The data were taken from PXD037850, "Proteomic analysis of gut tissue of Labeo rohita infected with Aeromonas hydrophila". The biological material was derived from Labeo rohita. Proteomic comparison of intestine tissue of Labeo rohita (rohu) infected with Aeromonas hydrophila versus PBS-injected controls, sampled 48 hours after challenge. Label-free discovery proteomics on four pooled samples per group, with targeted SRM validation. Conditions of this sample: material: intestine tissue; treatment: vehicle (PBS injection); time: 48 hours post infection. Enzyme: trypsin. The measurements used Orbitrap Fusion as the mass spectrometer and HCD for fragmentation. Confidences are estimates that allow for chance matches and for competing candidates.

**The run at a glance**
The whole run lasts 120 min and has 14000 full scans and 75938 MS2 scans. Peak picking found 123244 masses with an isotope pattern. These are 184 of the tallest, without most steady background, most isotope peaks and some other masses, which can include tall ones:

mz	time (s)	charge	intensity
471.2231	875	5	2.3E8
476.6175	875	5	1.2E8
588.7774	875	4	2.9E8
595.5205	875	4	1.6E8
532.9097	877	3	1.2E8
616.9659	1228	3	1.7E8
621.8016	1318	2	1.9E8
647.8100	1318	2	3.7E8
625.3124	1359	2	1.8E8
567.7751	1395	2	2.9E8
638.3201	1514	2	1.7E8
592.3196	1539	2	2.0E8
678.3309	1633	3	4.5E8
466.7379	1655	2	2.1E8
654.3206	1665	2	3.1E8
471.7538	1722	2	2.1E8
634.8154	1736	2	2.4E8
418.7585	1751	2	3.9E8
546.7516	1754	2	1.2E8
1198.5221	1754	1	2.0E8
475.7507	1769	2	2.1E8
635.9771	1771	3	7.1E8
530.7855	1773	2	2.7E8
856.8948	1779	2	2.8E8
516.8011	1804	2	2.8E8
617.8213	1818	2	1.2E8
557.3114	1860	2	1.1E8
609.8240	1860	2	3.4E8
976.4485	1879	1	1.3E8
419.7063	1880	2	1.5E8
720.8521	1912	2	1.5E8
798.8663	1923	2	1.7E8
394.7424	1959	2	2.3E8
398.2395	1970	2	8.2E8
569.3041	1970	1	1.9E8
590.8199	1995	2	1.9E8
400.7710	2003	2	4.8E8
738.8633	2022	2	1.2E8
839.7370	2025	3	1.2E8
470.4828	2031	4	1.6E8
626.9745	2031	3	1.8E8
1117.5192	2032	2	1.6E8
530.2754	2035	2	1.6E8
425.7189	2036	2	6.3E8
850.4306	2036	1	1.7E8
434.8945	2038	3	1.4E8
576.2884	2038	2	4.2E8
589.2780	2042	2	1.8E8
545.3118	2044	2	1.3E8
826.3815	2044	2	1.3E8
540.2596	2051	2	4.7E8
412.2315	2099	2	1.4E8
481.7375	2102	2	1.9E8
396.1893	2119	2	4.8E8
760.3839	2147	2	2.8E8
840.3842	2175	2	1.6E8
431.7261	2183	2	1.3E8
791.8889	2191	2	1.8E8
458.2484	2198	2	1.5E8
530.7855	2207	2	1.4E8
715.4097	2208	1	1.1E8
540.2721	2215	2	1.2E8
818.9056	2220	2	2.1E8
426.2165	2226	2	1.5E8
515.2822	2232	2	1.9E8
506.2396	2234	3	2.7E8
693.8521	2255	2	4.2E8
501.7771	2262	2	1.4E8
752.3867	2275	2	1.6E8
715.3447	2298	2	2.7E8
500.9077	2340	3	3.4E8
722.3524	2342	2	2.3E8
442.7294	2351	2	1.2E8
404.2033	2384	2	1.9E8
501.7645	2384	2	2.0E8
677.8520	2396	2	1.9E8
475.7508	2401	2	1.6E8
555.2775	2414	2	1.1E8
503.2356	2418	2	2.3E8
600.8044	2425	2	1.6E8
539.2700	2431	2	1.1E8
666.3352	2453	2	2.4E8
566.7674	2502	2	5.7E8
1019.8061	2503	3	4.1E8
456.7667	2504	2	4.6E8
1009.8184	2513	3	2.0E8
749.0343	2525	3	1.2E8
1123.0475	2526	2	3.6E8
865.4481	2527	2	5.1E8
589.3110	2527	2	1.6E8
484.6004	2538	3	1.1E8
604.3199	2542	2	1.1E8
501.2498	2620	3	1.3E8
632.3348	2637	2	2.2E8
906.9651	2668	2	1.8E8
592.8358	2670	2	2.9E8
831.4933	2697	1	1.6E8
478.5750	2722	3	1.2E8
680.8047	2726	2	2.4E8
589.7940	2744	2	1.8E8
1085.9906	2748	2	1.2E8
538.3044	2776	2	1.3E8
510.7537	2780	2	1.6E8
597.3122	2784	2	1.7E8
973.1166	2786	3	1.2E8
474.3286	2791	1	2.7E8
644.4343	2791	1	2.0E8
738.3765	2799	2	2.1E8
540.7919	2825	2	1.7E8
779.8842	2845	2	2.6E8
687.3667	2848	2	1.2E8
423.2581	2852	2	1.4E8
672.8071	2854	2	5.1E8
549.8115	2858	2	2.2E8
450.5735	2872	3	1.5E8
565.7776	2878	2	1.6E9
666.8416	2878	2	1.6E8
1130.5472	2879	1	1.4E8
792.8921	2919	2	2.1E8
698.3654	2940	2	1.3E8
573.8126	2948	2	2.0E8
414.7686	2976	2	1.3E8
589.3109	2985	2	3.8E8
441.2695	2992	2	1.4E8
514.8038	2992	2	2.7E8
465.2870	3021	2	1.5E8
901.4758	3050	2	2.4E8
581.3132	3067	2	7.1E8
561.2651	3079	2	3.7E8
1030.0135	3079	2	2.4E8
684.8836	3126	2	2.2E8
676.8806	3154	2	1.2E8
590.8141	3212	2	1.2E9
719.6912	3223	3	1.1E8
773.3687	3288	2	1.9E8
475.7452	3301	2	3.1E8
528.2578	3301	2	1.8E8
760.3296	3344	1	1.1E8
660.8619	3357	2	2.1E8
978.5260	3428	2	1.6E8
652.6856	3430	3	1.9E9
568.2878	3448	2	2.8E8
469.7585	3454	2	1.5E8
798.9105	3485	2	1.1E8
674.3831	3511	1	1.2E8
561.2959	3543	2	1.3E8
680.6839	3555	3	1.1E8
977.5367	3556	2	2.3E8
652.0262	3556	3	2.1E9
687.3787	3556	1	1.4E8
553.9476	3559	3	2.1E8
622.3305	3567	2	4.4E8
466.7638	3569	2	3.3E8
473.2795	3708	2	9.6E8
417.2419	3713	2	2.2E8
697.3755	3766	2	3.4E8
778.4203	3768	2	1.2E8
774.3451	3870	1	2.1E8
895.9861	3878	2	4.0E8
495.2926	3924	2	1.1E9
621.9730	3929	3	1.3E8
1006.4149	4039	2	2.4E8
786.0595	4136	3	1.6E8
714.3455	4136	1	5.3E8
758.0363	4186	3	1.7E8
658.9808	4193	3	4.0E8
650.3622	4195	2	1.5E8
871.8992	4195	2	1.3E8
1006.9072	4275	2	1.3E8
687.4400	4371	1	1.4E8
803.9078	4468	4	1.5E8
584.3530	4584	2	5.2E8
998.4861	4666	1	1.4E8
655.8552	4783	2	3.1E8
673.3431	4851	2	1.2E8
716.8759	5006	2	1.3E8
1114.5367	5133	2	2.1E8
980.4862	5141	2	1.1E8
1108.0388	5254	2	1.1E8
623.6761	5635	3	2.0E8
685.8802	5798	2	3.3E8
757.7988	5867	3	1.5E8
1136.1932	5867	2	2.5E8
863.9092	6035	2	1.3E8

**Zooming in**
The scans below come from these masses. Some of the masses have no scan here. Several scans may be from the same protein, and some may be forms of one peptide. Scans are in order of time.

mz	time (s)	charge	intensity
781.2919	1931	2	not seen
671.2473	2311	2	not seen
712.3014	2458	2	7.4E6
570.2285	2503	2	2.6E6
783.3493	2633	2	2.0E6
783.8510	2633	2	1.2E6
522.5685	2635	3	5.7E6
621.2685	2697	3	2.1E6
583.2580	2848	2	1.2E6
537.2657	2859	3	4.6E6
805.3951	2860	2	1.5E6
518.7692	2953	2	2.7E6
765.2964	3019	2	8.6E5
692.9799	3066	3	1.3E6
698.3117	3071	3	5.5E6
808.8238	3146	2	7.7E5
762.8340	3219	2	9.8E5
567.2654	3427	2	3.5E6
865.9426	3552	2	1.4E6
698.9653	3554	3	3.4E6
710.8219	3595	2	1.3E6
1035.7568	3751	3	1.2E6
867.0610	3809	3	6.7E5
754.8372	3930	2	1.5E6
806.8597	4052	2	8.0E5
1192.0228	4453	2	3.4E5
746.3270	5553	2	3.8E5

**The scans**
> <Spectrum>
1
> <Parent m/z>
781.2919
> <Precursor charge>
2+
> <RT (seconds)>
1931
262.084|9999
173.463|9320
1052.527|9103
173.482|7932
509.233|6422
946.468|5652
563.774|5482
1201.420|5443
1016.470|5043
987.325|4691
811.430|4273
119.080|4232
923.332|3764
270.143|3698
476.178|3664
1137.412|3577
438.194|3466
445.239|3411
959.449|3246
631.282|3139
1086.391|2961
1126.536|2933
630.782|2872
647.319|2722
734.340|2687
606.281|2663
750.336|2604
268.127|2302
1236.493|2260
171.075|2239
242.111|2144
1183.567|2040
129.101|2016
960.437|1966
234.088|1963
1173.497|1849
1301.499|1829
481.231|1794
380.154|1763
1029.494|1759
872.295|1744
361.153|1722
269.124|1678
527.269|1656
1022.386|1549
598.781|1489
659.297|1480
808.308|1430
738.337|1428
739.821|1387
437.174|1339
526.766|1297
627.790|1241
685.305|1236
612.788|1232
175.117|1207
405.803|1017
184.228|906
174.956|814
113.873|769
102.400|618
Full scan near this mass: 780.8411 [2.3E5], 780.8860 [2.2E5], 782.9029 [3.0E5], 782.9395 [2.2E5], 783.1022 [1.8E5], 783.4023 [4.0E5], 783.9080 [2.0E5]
Peaks accounted for: 175.117 y1; 234.088 a2; 262.084 b2; 361.153 b3; 476.178 b4; 872.295 y6; 923.332 y7-CH4SO; 987.325 y7; 1086.391 y8; 1201.420 y9; 1236.493 y10-CH4SO
ID: TC(cam)VDVDEC(cam)M(ox)M(ox)NR
Assignment confidence: confident, 99%
From: Fibrillin-1 (ROHU_027527, A0A498M6Z5)

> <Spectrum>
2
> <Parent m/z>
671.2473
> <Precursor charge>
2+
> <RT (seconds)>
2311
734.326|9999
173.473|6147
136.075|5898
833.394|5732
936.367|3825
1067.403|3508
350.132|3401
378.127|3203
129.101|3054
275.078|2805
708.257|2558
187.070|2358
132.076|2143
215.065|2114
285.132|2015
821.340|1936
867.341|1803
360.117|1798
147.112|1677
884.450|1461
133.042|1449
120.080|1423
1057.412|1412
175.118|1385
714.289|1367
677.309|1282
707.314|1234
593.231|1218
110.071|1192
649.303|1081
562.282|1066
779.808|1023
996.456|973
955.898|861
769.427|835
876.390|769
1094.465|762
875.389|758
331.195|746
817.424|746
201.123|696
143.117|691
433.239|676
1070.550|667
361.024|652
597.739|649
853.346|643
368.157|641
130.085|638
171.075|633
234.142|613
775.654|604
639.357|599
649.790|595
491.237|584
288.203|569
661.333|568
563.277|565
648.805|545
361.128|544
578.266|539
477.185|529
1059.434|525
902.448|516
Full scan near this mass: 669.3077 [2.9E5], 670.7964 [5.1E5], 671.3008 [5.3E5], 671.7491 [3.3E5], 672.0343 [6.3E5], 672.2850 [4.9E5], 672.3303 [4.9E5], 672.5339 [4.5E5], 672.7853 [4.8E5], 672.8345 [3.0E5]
Peaks accounted for: 133.042 imm(C(cam)); 175.118 y1; 275.078 b2; 378.127 a3; 593.231 y4; 708.257 y5; 821.340 y6; 936.367 y7; 1067.403 y8
ID: NC(cam)MDIDEC(cam)ER
Assignment confidence: confident, 99%
From: Fibrillin-1 (ROHU_027527, A0A498M6Z5)

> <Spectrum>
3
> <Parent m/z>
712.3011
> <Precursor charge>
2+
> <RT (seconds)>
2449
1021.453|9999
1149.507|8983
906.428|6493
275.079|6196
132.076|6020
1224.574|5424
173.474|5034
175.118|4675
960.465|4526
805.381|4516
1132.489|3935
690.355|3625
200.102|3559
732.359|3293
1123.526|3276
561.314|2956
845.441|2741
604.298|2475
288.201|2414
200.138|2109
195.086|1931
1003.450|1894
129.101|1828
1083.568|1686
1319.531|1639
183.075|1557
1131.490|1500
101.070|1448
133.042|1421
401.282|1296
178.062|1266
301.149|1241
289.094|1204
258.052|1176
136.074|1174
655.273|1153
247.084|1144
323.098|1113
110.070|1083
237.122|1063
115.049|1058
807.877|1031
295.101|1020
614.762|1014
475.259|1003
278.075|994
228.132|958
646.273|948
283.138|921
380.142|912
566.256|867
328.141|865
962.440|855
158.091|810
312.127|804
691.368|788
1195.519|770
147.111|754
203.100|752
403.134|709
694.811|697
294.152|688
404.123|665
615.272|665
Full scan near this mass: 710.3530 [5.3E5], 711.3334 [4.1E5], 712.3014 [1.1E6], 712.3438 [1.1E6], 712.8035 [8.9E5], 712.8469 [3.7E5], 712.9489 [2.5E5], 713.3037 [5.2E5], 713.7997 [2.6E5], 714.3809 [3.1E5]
Peaks accounted for: 101.070 imm(Q); 133.042 imm(C(cam)); 158.091 y1-NH3; 175.118 y1; 247.084 a2; 258.052 b2-NH3; 275.079 b2; 288.201 y2; 289.094 internal C(cam)Q; 401.282 y3; 403.134 b3; 404.123 internal C(cam)QD; 561.314 y4; 566.256 y9-H2O++; 646.273 y10-H2O++; 655.273 y10++; 690.355 y5; 805.381 y6; 906.428 y7; 1003.450 y8-H2O; 1021.453 y8; 1132.489 y9-NH3; 1149.507 y9
ID: NC(cam)QDTDEC(cam)LIR
Assignment confidence: confident, 99%
From: Fibrillin-1 (ROHU_027527, A0A498M6Z5)
Probably co-isolated: AQTYDLQESNVR (2+), giving 200.102 b2; 301.149 b3; 475.259 y4; 604.298 y5; 732.359 y6; 845.441 y7; 960.465 y8; 1123.526 y9; 1224.574 y10

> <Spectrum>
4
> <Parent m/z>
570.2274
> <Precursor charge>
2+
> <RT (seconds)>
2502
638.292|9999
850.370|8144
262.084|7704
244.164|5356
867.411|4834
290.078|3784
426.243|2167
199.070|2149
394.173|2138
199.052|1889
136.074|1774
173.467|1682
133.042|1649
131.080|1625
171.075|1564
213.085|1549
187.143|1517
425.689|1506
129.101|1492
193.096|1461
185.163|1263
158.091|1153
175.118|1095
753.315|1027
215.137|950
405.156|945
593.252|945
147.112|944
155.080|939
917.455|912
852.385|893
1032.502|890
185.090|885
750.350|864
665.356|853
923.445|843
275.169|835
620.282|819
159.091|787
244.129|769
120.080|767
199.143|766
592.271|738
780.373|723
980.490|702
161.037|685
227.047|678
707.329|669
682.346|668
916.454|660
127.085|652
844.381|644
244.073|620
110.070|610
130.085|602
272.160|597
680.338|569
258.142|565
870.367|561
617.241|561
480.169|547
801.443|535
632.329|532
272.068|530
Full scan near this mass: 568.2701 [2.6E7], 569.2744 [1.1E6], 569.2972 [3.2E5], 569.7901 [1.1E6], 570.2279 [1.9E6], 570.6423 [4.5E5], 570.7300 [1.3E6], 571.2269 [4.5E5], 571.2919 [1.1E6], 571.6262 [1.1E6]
Peaks accounted for: 120.080 imm(F); 129.101 y1-H2O; 130.085 y1-NH3; 133.042 a1; 147.112 y1; 185.090 internal PD-CO; 213.085 internal PD; 262.084 a2; 272.068 b2-H2O; 290.078 b2; 394.173 y3; 405.156 internal PFC(cam); 425.689 y7++; 620.282 y5-H2O; 638.292 y5; 753.315 y6; 850.370 y7
ID: C(cam)EPDPFC(cam)SK
Assignment confidence: confident, 99%
From: Fibrillin-1 (ROHU_027527, A0A498M6Z5)

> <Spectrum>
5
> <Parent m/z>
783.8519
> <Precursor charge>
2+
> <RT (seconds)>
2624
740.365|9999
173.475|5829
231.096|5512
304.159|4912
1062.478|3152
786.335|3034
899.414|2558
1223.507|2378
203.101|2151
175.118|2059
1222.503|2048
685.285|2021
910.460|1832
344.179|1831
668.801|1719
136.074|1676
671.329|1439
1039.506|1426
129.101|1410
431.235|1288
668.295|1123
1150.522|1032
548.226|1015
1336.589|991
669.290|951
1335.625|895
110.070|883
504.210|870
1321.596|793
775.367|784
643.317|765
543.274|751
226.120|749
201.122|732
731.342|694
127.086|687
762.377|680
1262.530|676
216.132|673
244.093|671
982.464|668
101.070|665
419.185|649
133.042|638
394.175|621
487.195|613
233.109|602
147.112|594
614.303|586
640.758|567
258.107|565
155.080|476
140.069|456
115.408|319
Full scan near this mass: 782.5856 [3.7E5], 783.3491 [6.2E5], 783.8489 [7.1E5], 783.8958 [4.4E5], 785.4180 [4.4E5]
Peaks accounted for: 110.070 imm(H); 133.042 imm(C(cam)); 136.074 imm(Y); 175.118 y1; 203.101 a2; 231.096 b2; 304.159 y2; 344.179 b3; 419.185 y3; 504.210 b4; 548.226 y4; 668.295 y10++; 668.801 y10++ 13C; 685.285 y5; 786.335 y6; 899.414 y7; 1062.478 y8; 1222.503 y9; 1223.507 y9 13C; 1262.530 b10
ID: TELC(cam)YLTHEDER as its M+1 isotope
Assignment confidence: confident, 99%
From: Fibrillin-1 (ROHU_027527, A0A498M6Z5)

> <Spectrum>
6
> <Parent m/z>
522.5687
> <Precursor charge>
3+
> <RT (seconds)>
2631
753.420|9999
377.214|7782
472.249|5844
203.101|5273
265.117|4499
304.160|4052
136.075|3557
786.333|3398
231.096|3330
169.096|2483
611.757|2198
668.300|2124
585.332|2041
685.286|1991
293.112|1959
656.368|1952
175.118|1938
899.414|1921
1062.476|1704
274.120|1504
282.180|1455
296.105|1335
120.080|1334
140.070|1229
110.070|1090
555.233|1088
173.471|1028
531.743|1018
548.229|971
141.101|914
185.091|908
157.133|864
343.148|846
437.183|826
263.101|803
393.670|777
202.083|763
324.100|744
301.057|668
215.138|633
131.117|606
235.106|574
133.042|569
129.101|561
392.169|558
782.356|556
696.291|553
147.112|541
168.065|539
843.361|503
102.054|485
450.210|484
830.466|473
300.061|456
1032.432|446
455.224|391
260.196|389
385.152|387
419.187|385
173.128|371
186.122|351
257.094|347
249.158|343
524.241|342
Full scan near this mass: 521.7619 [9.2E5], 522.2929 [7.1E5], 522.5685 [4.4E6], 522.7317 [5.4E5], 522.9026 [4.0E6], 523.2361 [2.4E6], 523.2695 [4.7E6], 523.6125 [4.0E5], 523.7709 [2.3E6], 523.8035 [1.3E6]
Peaks accounted for: 102.054 imm(E); 110.070 imm(H); 133.042 imm(C(cam)); 136.075 imm(Y); 175.118 y1; 203.101 a2; 231.096 b2; 304.160 y2; 343.148 y5++; 385.152 y6-NH3++; 393.670 y6++; 419.187 y3; 437.183 internal LC(cam)Y; 450.210 y7++; 531.743 y8++; 548.229 y4; 611.757 y9++; 668.300 y10++; 685.286 y5; 696.291 b11++; 786.333 y6; 899.414 y7; 1062.476 y8
ID: TELC(cam)YLTHEDER
Assignment confidence: confident, 99%
From: Fibrillin-1 (ROHU_027527, A0A498M6Z5)
Probably co-isolated: YEPALPAER (2+), giving 293.112 b2; 472.249 y4; 585.332 y5; 656.368 y6; 753.420 y7

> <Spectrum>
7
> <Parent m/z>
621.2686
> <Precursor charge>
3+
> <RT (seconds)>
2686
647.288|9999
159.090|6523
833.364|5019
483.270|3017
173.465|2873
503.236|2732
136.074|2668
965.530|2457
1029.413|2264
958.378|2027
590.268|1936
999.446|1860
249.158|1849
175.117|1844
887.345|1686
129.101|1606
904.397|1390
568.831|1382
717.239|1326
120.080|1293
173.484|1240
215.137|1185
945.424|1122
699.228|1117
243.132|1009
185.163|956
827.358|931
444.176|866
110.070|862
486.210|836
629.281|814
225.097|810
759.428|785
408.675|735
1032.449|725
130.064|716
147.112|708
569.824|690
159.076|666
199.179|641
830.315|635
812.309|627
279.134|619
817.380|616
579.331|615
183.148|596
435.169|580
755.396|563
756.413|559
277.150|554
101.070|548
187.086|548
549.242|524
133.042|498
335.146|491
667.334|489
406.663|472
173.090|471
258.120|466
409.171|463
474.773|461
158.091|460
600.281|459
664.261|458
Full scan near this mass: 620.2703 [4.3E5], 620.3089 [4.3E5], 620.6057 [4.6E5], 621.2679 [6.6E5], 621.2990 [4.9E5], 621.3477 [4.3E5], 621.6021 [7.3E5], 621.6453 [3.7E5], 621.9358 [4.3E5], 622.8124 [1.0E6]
Peaks accounted for: 110.070 imm(H); 133.042 imm(C(cam)); 158.091 y1-NH3; 159.090 imm(W); 173.090 internal AT; 175.117 y1; 215.137 internal TL; 225.097 b2; 258.120 internal AW; 406.663 b7-H2O++; 408.675 y7-NH3++; 435.169 b8-H2O++; 444.176 b8++; 486.210 y4-NH3; 503.236 y4; 590.268 y5; 629.281 y6-H2O; 647.288 y6; 699.228 b6-H2O; 717.239 b6; 812.309 b7-H2O; 830.315 b7; 833.364 y7; 887.345 b8; 904.397 y8; 958.378 b9; 1029.413 b10; 1032.449 y10
ID: SHC(cam)C(cam)ATLGAAWGSPC(cam)AR
Assignment confidence: confident, 99%
From: Fibrillin-1 (ROHU_027527, A0A498M6Z5)

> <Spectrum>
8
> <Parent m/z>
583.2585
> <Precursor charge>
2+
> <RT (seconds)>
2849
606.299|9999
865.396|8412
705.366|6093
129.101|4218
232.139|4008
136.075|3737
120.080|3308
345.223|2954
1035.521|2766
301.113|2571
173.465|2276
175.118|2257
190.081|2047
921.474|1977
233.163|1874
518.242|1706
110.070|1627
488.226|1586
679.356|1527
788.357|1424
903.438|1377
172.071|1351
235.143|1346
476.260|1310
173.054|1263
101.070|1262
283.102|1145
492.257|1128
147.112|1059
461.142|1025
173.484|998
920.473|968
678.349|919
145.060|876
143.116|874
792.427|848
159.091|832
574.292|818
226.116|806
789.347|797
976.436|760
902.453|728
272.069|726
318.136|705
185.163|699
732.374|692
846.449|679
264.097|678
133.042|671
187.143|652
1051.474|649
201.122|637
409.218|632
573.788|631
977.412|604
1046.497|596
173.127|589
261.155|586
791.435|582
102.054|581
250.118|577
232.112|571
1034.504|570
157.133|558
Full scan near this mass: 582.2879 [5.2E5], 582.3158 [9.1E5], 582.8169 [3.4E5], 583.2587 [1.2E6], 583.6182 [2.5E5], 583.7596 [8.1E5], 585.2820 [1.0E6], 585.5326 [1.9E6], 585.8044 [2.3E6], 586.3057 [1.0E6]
Peaks accounted for: 101.070 imm(Q); 133.042 imm(C(cam)); 145.060 a2; 173.054 b2; 175.118 y1; 232.139 y2; 283.102 b3-H2O; 301.113 b3; 345.223 y3; 461.142 b4; 492.257 y4; 606.299 y5; 705.366 y6; 865.396 y7; 976.436 y8-NH3
ID: N(deam)GQC(cam)VNM(ox)IGR
Assignment confidence: probable, 95%
Other contenders: NGQ(deam)C(cam)VNM(ox)IGR - unlikely, 5%
Positional isomers that this scan does not fully resolve.
From: Fibrillin-1 (ROHU_027527, A0A498M6Z5)

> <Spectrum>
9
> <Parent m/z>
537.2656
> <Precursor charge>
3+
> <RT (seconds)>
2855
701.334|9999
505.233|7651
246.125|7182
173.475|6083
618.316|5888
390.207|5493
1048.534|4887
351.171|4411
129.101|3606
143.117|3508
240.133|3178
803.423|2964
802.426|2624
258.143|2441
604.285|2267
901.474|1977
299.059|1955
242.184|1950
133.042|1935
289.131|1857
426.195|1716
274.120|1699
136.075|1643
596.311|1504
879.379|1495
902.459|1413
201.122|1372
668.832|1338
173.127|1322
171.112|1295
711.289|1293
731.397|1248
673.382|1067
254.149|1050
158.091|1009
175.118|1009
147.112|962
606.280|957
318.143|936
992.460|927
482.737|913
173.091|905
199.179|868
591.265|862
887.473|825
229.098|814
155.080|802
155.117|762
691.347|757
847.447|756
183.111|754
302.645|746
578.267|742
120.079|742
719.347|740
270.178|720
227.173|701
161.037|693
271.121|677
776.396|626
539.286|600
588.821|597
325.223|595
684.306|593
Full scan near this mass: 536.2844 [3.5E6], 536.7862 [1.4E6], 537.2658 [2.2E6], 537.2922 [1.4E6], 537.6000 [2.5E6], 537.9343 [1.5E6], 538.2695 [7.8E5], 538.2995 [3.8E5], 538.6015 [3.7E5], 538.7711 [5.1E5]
Peaks accounted for: 133.042 a1; 136.075 imm(Y); 158.091 y1-NH3; 175.118 y1; 246.125 a2; 274.120 b2; 318.143 internal PGY; 390.207 y4; 505.233 y5; 588.821 y11++; 618.316 y6; 668.832 y12++; 731.397 y7; 879.379 b7; 992.460 b8; 1048.534 y10
ID: C(cam)IC(cam)KPGYLLDGTGR
Assignment confidence: confident, 99%
From: Fibrillin-1 (ROHU_027527, A0A498M6Z5)

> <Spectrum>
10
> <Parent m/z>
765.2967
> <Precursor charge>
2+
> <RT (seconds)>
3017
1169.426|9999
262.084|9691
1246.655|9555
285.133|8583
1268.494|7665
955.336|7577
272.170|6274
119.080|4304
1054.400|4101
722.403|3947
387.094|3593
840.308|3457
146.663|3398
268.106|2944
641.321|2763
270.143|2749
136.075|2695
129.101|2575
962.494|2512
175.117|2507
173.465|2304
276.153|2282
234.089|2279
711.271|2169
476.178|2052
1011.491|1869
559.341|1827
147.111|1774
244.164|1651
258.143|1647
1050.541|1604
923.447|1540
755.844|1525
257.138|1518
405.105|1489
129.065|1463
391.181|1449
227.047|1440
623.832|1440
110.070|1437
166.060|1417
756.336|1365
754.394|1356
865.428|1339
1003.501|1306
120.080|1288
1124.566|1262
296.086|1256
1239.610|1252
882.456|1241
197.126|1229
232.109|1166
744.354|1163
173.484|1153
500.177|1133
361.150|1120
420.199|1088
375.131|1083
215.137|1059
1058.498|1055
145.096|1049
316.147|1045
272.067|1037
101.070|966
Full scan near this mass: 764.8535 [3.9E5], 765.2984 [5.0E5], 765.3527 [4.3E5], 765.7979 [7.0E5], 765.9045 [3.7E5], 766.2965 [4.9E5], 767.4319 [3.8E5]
Compared with scan 1, this peptide measures about 31.99 Da lighter. The peaks in common include that scan's b2, b3, b4 and y1. Moved by the same mass: that scan's y6 to 840.308, y7 to 955.336, y8 to 1054.400, y9 to 1169.426.
Peaks accounted for: 175.117 y1; 234.089 a2; 262.084 b2; 361.150 b3; 375.131 internal C(cam)VD; 420.199 y3; 476.178 b4; 711.271 y5; 840.308 y6; 955.336 y7; 1054.400 y8; 1169.426 y9; 1268.494 y10
ID: TC(cam)VDVDEC(cam)MMNR
Assignment confidence: confident, 99%
From: Fibrillin-1 (ROHU_027527, A0A498M6Z5)
Probably co-isolated: EC(cam)DLEQIHLDEK (2+), giving 147.111 y1; 276.153 y2; 391.181 y3; 405.105 b3; 641.321 y5; 882.456 y7; 1239.610 y10

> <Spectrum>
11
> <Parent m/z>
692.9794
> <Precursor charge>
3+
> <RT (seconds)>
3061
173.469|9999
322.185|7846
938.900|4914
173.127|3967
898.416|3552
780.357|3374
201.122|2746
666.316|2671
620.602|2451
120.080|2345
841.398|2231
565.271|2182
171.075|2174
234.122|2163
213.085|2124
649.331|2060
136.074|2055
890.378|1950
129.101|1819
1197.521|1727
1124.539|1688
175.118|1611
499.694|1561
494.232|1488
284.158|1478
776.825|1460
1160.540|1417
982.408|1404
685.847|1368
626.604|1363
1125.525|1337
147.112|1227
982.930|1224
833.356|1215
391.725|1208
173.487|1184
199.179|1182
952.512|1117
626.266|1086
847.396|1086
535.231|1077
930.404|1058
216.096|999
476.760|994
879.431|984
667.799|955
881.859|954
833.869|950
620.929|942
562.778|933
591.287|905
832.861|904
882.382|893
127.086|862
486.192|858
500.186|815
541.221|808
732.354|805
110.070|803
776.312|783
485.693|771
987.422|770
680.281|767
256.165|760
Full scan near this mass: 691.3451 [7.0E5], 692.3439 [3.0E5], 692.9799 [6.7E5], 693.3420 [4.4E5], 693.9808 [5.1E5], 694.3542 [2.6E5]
Peaks accounted for: 110.070 imm(H); 120.080 imm(F); 173.127 a2; 175.118 y1; 201.122 b2; 322.185 y2; 494.232 y4; 565.271 y5; 626.266 y17+++; 626.604 y17+++ 13C; 666.316 y6; 667.799 y12++; 680.281 internal PDLC(cam)GH; 776.312 y14++; 780.357 y7; 832.861 y15++; 833.356 y15++ 13C; 879.431 y8; 881.859 y16-NH3++; 890.378 y16++; 938.900 y17++; 982.408 y18++; 1197.521 y11
ID: ISPDLC(cam)GHGTC(cam)VNTAGDFR
Assignment confidence: confident, 99%
From: Fibrillin-1 (ROHU_027527, A0A498M6Z5)

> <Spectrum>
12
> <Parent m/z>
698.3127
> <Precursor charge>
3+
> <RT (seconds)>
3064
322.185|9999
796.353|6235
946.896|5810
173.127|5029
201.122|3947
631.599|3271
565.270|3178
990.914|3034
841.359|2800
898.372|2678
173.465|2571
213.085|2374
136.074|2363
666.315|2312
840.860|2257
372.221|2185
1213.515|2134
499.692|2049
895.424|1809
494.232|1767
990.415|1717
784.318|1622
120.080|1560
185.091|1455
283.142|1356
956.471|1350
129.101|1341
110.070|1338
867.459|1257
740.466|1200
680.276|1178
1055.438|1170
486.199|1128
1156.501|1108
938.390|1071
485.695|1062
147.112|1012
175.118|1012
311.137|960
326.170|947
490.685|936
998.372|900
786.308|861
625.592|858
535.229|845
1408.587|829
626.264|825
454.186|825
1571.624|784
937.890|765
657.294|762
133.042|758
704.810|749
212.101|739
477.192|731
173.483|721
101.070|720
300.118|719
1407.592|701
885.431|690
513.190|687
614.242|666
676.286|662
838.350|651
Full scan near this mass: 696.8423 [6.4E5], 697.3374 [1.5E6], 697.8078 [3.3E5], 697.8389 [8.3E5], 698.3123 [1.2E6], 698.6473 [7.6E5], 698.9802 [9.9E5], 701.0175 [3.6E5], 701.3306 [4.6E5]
Peaks accounted for: none made
ID: no peptide assigned

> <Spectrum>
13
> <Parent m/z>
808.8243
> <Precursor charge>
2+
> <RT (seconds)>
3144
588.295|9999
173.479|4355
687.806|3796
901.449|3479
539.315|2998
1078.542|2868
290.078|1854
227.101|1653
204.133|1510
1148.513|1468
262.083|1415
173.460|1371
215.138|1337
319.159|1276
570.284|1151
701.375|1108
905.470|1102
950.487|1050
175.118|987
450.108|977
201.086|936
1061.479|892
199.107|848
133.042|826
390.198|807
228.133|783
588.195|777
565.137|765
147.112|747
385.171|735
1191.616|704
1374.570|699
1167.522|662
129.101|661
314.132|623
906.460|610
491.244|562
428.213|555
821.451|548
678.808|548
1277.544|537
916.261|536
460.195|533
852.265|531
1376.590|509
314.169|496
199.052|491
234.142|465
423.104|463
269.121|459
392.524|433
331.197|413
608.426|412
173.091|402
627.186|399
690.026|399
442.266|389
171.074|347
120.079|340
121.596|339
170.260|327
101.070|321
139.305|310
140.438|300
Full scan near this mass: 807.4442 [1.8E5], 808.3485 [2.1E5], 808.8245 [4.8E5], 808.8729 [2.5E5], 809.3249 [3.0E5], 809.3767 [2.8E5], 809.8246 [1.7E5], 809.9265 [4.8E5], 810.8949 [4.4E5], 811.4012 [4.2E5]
Peaks accounted for: 120.079 imm(F); 129.101 y1-H2O; 133.042 a1; 147.112 y1; 204.133 y2; 262.083 a2; 290.078 b2; 319.159 y3; 385.171 internal PTAD; 390.198 y4; 450.108 b3; 491.244 y5; 565.137 b4; 570.284 y6-H2O; 588.295 y6; 701.375 y7; 852.265 b7-CH4SO; 905.470 y9; 916.261 b7; 1167.522 y11
ID: C(cam)EC(cam)DM(ox)GFIPTADGK
Assignment confidence: confident, 99%
From: Fibrillin-1 (ROHU_027527, A0A498M6Z5)

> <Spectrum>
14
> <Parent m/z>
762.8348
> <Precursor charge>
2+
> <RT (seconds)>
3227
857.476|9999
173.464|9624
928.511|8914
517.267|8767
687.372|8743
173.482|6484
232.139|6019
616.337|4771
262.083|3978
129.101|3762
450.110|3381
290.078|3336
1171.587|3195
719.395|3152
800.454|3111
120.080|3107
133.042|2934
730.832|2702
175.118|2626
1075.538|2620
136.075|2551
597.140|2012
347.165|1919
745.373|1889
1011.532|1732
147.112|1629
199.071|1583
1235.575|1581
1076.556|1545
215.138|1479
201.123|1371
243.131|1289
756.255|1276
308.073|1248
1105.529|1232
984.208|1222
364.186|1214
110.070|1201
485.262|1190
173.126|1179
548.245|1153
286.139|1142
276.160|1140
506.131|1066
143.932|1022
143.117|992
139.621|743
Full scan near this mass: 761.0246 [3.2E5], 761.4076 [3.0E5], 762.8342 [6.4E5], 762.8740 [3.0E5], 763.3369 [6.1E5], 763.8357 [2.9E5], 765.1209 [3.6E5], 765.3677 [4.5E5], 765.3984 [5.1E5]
Peaks accounted for: 133.042 a1; 175.118 y1; 232.139 y2; 262.083 a2; 286.139 internal GLD; 290.078 b2; 308.073 internal C(cam)M(ox); 347.165 y3; 450.110 b3; 517.267 y5; 597.140 b4; 616.337 y6; 687.372 y7; 730.832 precursor-CH4SO++; 800.454 y8; 857.476 y9; 928.511 y10; 1075.538 y11; 1235.575 y12
ID: C(cam)EC(cam)M(ox)AGLAVGLDGR
Assignment confidence: confident, 99%
From: Fibrillin-1 (ROHU_027527, A0A498M6Z5)

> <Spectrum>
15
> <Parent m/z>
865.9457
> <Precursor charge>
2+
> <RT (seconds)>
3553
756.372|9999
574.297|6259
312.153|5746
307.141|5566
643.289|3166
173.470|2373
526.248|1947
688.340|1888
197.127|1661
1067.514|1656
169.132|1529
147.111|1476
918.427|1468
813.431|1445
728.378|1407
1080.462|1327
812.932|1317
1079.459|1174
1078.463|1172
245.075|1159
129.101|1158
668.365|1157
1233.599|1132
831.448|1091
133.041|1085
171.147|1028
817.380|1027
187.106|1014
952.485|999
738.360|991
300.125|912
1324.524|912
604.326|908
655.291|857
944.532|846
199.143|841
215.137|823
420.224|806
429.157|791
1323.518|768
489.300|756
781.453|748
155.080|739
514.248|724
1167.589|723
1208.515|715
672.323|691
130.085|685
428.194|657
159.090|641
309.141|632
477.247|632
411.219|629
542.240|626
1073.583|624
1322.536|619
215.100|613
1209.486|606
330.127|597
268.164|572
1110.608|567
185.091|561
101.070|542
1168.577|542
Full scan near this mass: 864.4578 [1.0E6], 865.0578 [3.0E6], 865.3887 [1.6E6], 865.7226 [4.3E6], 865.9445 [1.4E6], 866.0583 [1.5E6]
Peaks accounted for: 101.070 imm(Q); 129.101 y1-H2O; 130.085 y1-NH3; 133.041 imm(C(cam)); 147.111 y1; 171.147 a2; 199.143 b2; 489.300 y5; 604.326 y6; 672.323 y12-H2O++; 813.431 y8-H2O; 831.448 y8; 944.532 y9; 1073.583 y10; 1233.599 y11
ID: VVNGQC(cam)EININ(deam)GATLK
Assignment confidence: probable, 90%
From: Fibrillin-1 (ROHU_027527, A0A498M6Z5)

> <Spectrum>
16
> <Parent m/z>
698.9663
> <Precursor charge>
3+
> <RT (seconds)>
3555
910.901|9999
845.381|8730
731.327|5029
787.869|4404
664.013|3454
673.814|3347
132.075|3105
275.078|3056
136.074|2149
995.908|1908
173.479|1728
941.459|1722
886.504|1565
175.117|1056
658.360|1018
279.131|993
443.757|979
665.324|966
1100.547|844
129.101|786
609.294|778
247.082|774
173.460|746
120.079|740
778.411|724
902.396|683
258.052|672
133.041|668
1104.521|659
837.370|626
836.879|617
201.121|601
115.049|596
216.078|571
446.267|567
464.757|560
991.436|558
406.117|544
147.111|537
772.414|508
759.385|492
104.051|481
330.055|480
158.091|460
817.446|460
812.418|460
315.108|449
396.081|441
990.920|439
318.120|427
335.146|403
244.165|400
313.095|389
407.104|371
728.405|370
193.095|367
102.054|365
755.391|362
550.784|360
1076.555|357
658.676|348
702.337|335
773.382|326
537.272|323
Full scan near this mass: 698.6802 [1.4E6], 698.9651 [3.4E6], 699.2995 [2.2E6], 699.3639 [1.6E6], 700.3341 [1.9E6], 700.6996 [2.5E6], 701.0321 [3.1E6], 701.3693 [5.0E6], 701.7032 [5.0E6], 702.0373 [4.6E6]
Peaks accounted for: 102.054 imm(E); 104.051 imm(M); 133.041 imm(C(cam)); 158.091 y1-NH3; 175.117 y1; 247.082 a2; 258.052 b2-NH3; 275.078 b2; 318.120 y2-NH3; 335.146 y2; 406.117 b3; 407.104 internal C(cam)MD; 464.757 y7++; 609.294 y9++; 658.360 y5; 673.814 y10++; 731.327 y11++; 772.414 y6; 787.869 y12++; 845.381 y13++; 902.396 y14-NH3++; 910.901 y14++; 990.920 y15++
ID: NC(cam)MDIDEC(cam)ERNPLLC(cam)R
Assignment confidence: confident, 99%
From: Fibrillin-1 (ROHU_027527, A0A498M6Z5)

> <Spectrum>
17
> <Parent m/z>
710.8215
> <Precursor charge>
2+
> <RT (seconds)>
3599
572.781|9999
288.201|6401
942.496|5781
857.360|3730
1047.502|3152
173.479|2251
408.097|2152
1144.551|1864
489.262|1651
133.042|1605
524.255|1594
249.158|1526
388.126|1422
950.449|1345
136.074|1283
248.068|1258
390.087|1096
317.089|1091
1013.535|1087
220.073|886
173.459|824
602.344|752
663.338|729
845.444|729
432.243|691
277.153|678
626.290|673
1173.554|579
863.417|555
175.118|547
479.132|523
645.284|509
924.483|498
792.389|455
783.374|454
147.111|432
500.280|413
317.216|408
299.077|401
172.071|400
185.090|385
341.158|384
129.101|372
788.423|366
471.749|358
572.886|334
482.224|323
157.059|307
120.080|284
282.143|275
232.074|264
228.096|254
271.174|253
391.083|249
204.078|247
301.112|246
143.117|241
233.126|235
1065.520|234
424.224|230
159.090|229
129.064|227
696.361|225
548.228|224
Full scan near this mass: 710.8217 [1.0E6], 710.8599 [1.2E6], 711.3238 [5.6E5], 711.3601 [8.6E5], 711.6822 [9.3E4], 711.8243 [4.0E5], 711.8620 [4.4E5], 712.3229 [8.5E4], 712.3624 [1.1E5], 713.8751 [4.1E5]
Peaks accounted for: 129.101 y1-H2O; 133.042 a1; 147.111 y1; 159.090 imm(W); 220.073 a2; 248.068 b2; 317.216 y3; 341.158 internal PGW; 390.087 b3-H2O; 408.097 b3; 432.243 y4; 471.749 y9++; 479.132 b4; 489.262 y5; 602.344 y6; 626.290 internal PGWIGN(deam); 788.423 y7; 845.444 y8; 942.496 y9; 1013.535 y10; 1173.554 y11
ID: C(cam)SC(cam)APGWIGN(deam)GIK
Assignment confidence: confident, 99%
From: Fibrillin-1 (ROHU_027527, A0A498M6Z5)

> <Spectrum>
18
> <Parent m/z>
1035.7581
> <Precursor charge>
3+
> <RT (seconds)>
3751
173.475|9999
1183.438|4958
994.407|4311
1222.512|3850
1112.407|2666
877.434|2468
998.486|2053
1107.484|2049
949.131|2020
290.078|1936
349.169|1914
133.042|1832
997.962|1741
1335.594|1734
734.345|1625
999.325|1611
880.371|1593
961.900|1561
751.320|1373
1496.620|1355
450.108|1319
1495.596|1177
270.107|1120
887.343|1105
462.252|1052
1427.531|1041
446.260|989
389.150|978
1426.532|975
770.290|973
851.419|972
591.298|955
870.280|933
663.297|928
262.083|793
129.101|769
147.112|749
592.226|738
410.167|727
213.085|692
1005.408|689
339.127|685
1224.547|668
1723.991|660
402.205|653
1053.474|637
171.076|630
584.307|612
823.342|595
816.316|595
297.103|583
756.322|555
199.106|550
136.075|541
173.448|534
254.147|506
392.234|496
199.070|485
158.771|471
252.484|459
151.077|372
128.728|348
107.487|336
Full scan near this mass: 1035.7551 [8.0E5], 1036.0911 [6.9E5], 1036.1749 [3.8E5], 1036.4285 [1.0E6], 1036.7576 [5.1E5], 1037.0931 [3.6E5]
Peaks accounted for: 129.101 y1-H2O; 133.042 a1; 147.112 y1; 213.085 internal PD; 262.083 a2; 270.107 internal PDG; 290.078 b2; 349.169 y3; 450.108 b3; 462.252 y4; 591.298 y5; 592.226 b10++; 751.320 y6; 770.290 b14++; 870.280 b7; 880.371 y7; 961.900 y17++; 994.407 y8; 999.325 b8; 1107.484 y9; 1112.407 b9; 1183.438 b10; 1222.512 y10; 1335.594 y11
ID: C(cam)EC(cam)PEGHEIAPDGSAC(cam)LDINEC(cam)ELSDK
Assignment confidence: confident, 99%
From: Fibrillin-1 (ROHU_027527, A0A498M6Z5)

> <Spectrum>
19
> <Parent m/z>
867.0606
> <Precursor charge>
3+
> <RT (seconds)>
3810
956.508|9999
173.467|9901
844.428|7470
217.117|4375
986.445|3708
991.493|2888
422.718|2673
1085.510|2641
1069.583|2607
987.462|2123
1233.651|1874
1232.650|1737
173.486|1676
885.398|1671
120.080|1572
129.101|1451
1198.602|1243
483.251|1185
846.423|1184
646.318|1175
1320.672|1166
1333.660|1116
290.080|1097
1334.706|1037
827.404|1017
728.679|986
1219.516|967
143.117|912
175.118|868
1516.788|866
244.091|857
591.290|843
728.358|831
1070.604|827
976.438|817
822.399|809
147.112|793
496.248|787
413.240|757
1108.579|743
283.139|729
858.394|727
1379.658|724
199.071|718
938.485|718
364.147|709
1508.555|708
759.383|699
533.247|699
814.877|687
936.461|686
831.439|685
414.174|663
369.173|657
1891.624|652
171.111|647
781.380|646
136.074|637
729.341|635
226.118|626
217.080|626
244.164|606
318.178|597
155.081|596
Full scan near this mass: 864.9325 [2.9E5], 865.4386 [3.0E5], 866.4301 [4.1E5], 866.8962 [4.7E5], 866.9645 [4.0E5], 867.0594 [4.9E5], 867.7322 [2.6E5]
Peaks accounted for: 120.080 imm(F); 129.101 y1-H2O; 147.112 y1; 318.178 y3; 422.718 y8++; 496.248 y9++; 591.290 y5; 827.404 y8-NH3; 844.428 y8; 976.438 b9; 991.493 y9; 1219.516 b11; 1379.658 y12
ID: SKGTVC(cam)EDVNEC(cam)EVFPGVC(cam)INGK as its M+1 isotope
Assignment confidence: probable, 90%
From: Fibrillin-1 (ROHU_027527, A0A498M6Z5)

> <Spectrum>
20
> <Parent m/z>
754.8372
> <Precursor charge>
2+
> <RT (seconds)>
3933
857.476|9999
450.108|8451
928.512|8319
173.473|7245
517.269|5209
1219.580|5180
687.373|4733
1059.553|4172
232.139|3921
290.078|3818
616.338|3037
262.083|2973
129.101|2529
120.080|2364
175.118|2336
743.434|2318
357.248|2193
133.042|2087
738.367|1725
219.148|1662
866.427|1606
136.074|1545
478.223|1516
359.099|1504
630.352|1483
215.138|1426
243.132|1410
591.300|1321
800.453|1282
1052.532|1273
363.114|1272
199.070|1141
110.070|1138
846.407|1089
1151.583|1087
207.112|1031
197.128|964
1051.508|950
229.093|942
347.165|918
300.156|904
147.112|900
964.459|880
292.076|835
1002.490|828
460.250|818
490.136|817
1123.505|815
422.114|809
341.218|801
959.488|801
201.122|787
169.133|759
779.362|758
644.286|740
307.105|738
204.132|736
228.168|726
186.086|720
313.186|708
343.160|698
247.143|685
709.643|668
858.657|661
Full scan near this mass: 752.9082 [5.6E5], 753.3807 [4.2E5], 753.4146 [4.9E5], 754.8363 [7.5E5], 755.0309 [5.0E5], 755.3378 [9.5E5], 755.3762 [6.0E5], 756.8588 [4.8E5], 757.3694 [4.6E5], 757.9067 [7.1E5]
Relative to scan 14, this peptide measures about 16.00 Da lighter. Shared peaks include scan 14's y2, y3, y5, y6, y7, y8, y9 and y10. Shifted by that mass: scan 14's y11 to 1059.553, y12 to 1219.580.
Peaks accounted for: 133.042 a1; 175.118 y1; 232.139 y2; 262.083 a2; 290.078 b2; 292.076 internal C(cam)M; 313.186 internal AGLA; 341.218 internal GLAV; 343.160 internal GLDG; 347.165 y3; 363.114 internal C(cam)MA; 422.114 a3; 450.108 b3; 460.250 y4; 517.269 y5; 616.338 y6; 687.373 y7; 800.453 y8; 857.476 y9; 928.512 y10; 1059.553 y11; 1219.580 y12
ID: C(cam)EC(cam)MAGLAVGLDGR
Assignment confidence: confident, 99%
From: Fibrillin-1 (ROHU_027527, A0A498M6Z5)
Probably co-isolated: LGEHNIDVTEGTEQFISSER (3+), giving 300.156 b3; 478.223 y4; 738.367 y6; 779.362 b7; 866.427 y7

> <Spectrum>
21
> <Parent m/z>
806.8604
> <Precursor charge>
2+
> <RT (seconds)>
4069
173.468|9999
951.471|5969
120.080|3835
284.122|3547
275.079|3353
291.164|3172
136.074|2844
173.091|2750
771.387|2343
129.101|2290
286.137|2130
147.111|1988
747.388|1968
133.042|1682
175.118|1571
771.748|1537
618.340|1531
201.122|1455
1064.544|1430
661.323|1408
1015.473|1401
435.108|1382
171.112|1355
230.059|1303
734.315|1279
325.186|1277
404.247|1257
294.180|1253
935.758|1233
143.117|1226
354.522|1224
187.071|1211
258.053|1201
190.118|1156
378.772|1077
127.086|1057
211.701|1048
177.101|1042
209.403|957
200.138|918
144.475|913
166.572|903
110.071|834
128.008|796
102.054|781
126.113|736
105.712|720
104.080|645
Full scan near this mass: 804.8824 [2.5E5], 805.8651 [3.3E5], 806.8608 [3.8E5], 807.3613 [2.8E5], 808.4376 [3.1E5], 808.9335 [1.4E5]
Peaks accounted for: 102.054 imm(E); 120.080 imm(F); 129.101 y1-H2O; 133.042 a1; 147.111 y1; 258.053 b2-NH3; 275.079 b2; 291.164 y3; 404.247 y4; 435.108 b3; 618.340 y6; 747.388 y7; 951.471 y9; 1064.544 y10
ID: C(cam)NC(cam)NLGFEVDISGK
Assignment confidence: confident, 99%
From: Fibrillin-1 (ROHU_027527, A0A498M6Z5)

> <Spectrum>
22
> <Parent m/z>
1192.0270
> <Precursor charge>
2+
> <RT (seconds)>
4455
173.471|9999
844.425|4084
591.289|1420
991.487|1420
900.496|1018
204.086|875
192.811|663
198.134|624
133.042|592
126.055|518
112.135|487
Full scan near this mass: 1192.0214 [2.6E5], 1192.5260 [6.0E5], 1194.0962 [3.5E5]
Peaks accounted for: 133.042 imm(C(cam)); 591.289 y5; 844.425 y8; 991.487 y9
ID: GTVC(cam)EDVNEC(cam)EVFPGVC(cam)INGK
Assignment confidence: possible, 60%
From: Fibrillin-1 (ROHU_027527, A0A498M6Z5), if the peptide is right

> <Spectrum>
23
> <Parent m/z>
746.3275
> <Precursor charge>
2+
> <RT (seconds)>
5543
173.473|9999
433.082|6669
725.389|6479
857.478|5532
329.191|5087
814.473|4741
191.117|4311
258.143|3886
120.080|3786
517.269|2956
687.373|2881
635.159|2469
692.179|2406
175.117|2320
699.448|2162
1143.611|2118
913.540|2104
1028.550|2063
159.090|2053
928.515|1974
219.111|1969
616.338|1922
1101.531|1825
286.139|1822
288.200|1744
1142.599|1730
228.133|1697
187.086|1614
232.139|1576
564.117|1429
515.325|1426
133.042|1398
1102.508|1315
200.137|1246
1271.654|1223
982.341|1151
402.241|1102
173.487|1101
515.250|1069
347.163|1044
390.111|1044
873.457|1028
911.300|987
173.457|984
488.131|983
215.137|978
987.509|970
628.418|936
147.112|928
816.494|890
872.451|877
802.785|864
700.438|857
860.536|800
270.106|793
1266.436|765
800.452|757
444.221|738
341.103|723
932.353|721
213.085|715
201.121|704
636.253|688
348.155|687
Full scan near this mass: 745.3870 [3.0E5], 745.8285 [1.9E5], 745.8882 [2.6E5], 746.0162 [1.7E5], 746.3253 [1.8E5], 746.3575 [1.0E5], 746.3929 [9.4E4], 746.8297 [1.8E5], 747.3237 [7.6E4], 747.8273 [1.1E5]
Peaks accounted for: 133.042 imm(C(cam)); 175.117 y1; 228.133 internal AVG; 232.139 y2; 286.139 internal GLD; 347.163 y3; 433.082 b3; 517.269 y5; 564.117 b4; 616.338 y6; 635.159 b5; 687.373 y7; 692.179 b6; 800.452 y8; 857.478 y9; 928.515 y10
ID: C(pyrocam)EC(cam)MAGLAVGLDGR
Assignment confidence: possible, 40%
From: Fibrillin-1 (ROHU_027527, A0A498M6Z5), if the peptide is right

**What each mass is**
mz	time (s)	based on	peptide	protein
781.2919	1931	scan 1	TC(cam)VDVDEC(cam)M(ox)M(ox)NR	Fibrillin-1 (A0A498M6Z5)
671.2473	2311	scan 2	NC(cam)MDIDEC(cam)ER	Fibrillin-1 (A0A498M6Z5)
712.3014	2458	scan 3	NC(cam)QDTDEC(cam)LIR	Fibrillin-1 (A0A498M6Z5)
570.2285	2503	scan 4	C(cam)EPDPFC(cam)SK	Fibrillin-1 (A0A498M6Z5)
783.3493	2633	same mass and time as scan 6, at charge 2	TELC(cam)YLTHEDER	Fibrillin-1 (A0A498M6Z5)
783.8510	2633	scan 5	TELC(cam)YLTHEDER as its M+1 isotope	Fibrillin-1 (A0A498M6Z5)
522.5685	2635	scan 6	TELC(cam)YLTHEDER	Fibrillin-1 (A0A498M6Z5)
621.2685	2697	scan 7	SHC(cam)C(cam)ATLGAAWGSPC(cam)AR	Fibrillin-1 (A0A498M6Z5)
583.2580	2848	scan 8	N(deam)GQC(cam)VNM(ox)IGR (site uncertain)	Fibrillin-1 (A0A498M6Z5)
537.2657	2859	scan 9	C(cam)IC(cam)KPGYLLDGTGR	Fibrillin-1 (A0A498M6Z5)
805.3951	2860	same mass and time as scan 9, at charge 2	C(cam)IC(cam)KPGYLLDGTGR	Fibrillin-1 (A0A498M6Z5)
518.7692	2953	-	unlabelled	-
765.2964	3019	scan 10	TC(cam)VDVDEC(cam)MMNR	Fibrillin-1 (A0A498M6Z5)
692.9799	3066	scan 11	ISPDLC(cam)GHGTC(cam)VNTAGDFR	Fibrillin-1 (A0A498M6Z5)
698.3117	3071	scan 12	unlabelled	-
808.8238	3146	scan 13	C(cam)EC(cam)DM(ox)GFIPTADGK	Fibrillin-1 (A0A498M6Z5)
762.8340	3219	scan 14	C(cam)EC(cam)M(ox)AGLAVGLDGR	Fibrillin-1 (A0A498M6Z5)
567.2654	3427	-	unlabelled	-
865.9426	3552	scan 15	VVNGQC(cam)EININ(deam)GATLK	Fibrillin-1 (A0A498M6Z5)
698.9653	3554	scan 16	NC(cam)MDIDEC(cam)ERNPLLC(cam)R	Fibrillin-1 (A0A498M6Z5)
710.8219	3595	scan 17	C(cam)SC(cam)APGWIGN(deam)GIK	Fibrillin-1 (A0A498M6Z5)
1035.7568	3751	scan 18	C(cam)EC(cam)PEGHEIAPDGSAC(cam)LDINEC(cam)ELSDK	Fibrillin-1 (A0A498M6Z5)
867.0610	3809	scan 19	SKGTVC(cam)EDVNEC(cam)EVFPGVC(cam)INGK as its M+1 isotope	Fibrillin-1 (A0A498M6Z5)
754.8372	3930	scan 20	C(cam)EC(cam)MAGLAVGLDGR	Fibrillin-1 (A0A498M6Z5)
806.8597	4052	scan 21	C(cam)NC(cam)NLGFEVDISGK	Fibrillin-1 (A0A498M6Z5)
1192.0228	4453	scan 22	GTVC(cam)EDVNEC(cam)EVFPGVC(cam)INGK (uncertain)	Fibrillin-1 (A0A498M6Z5), if the peptide is right
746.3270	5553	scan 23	C(pyrocam)EC(cam)MAGLAVGLDGR (only a guess)	Fibrillin-1 (A0A498M6Z5), if the peptide is right

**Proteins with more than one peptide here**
- Scans 1, 2, 3, 4, 5, 6, 7, 8, 9, 10, 11, 13, 14, 15, 16, 17, 18, 19, 20 and 21: 17 peptides of Fibrillin-1 (ROHU_027527, A0A498M6Z5). These scans cover residues 589-599, 616-629, 638-651, 680-705, 789-830, 835-857, 887-898, 1007-1025, 1041-1056, 1069-1095, 1099-1108, 1196-1208 and 1277-1290 of its 2589 residues. Scans 22 and 23 may belong here too.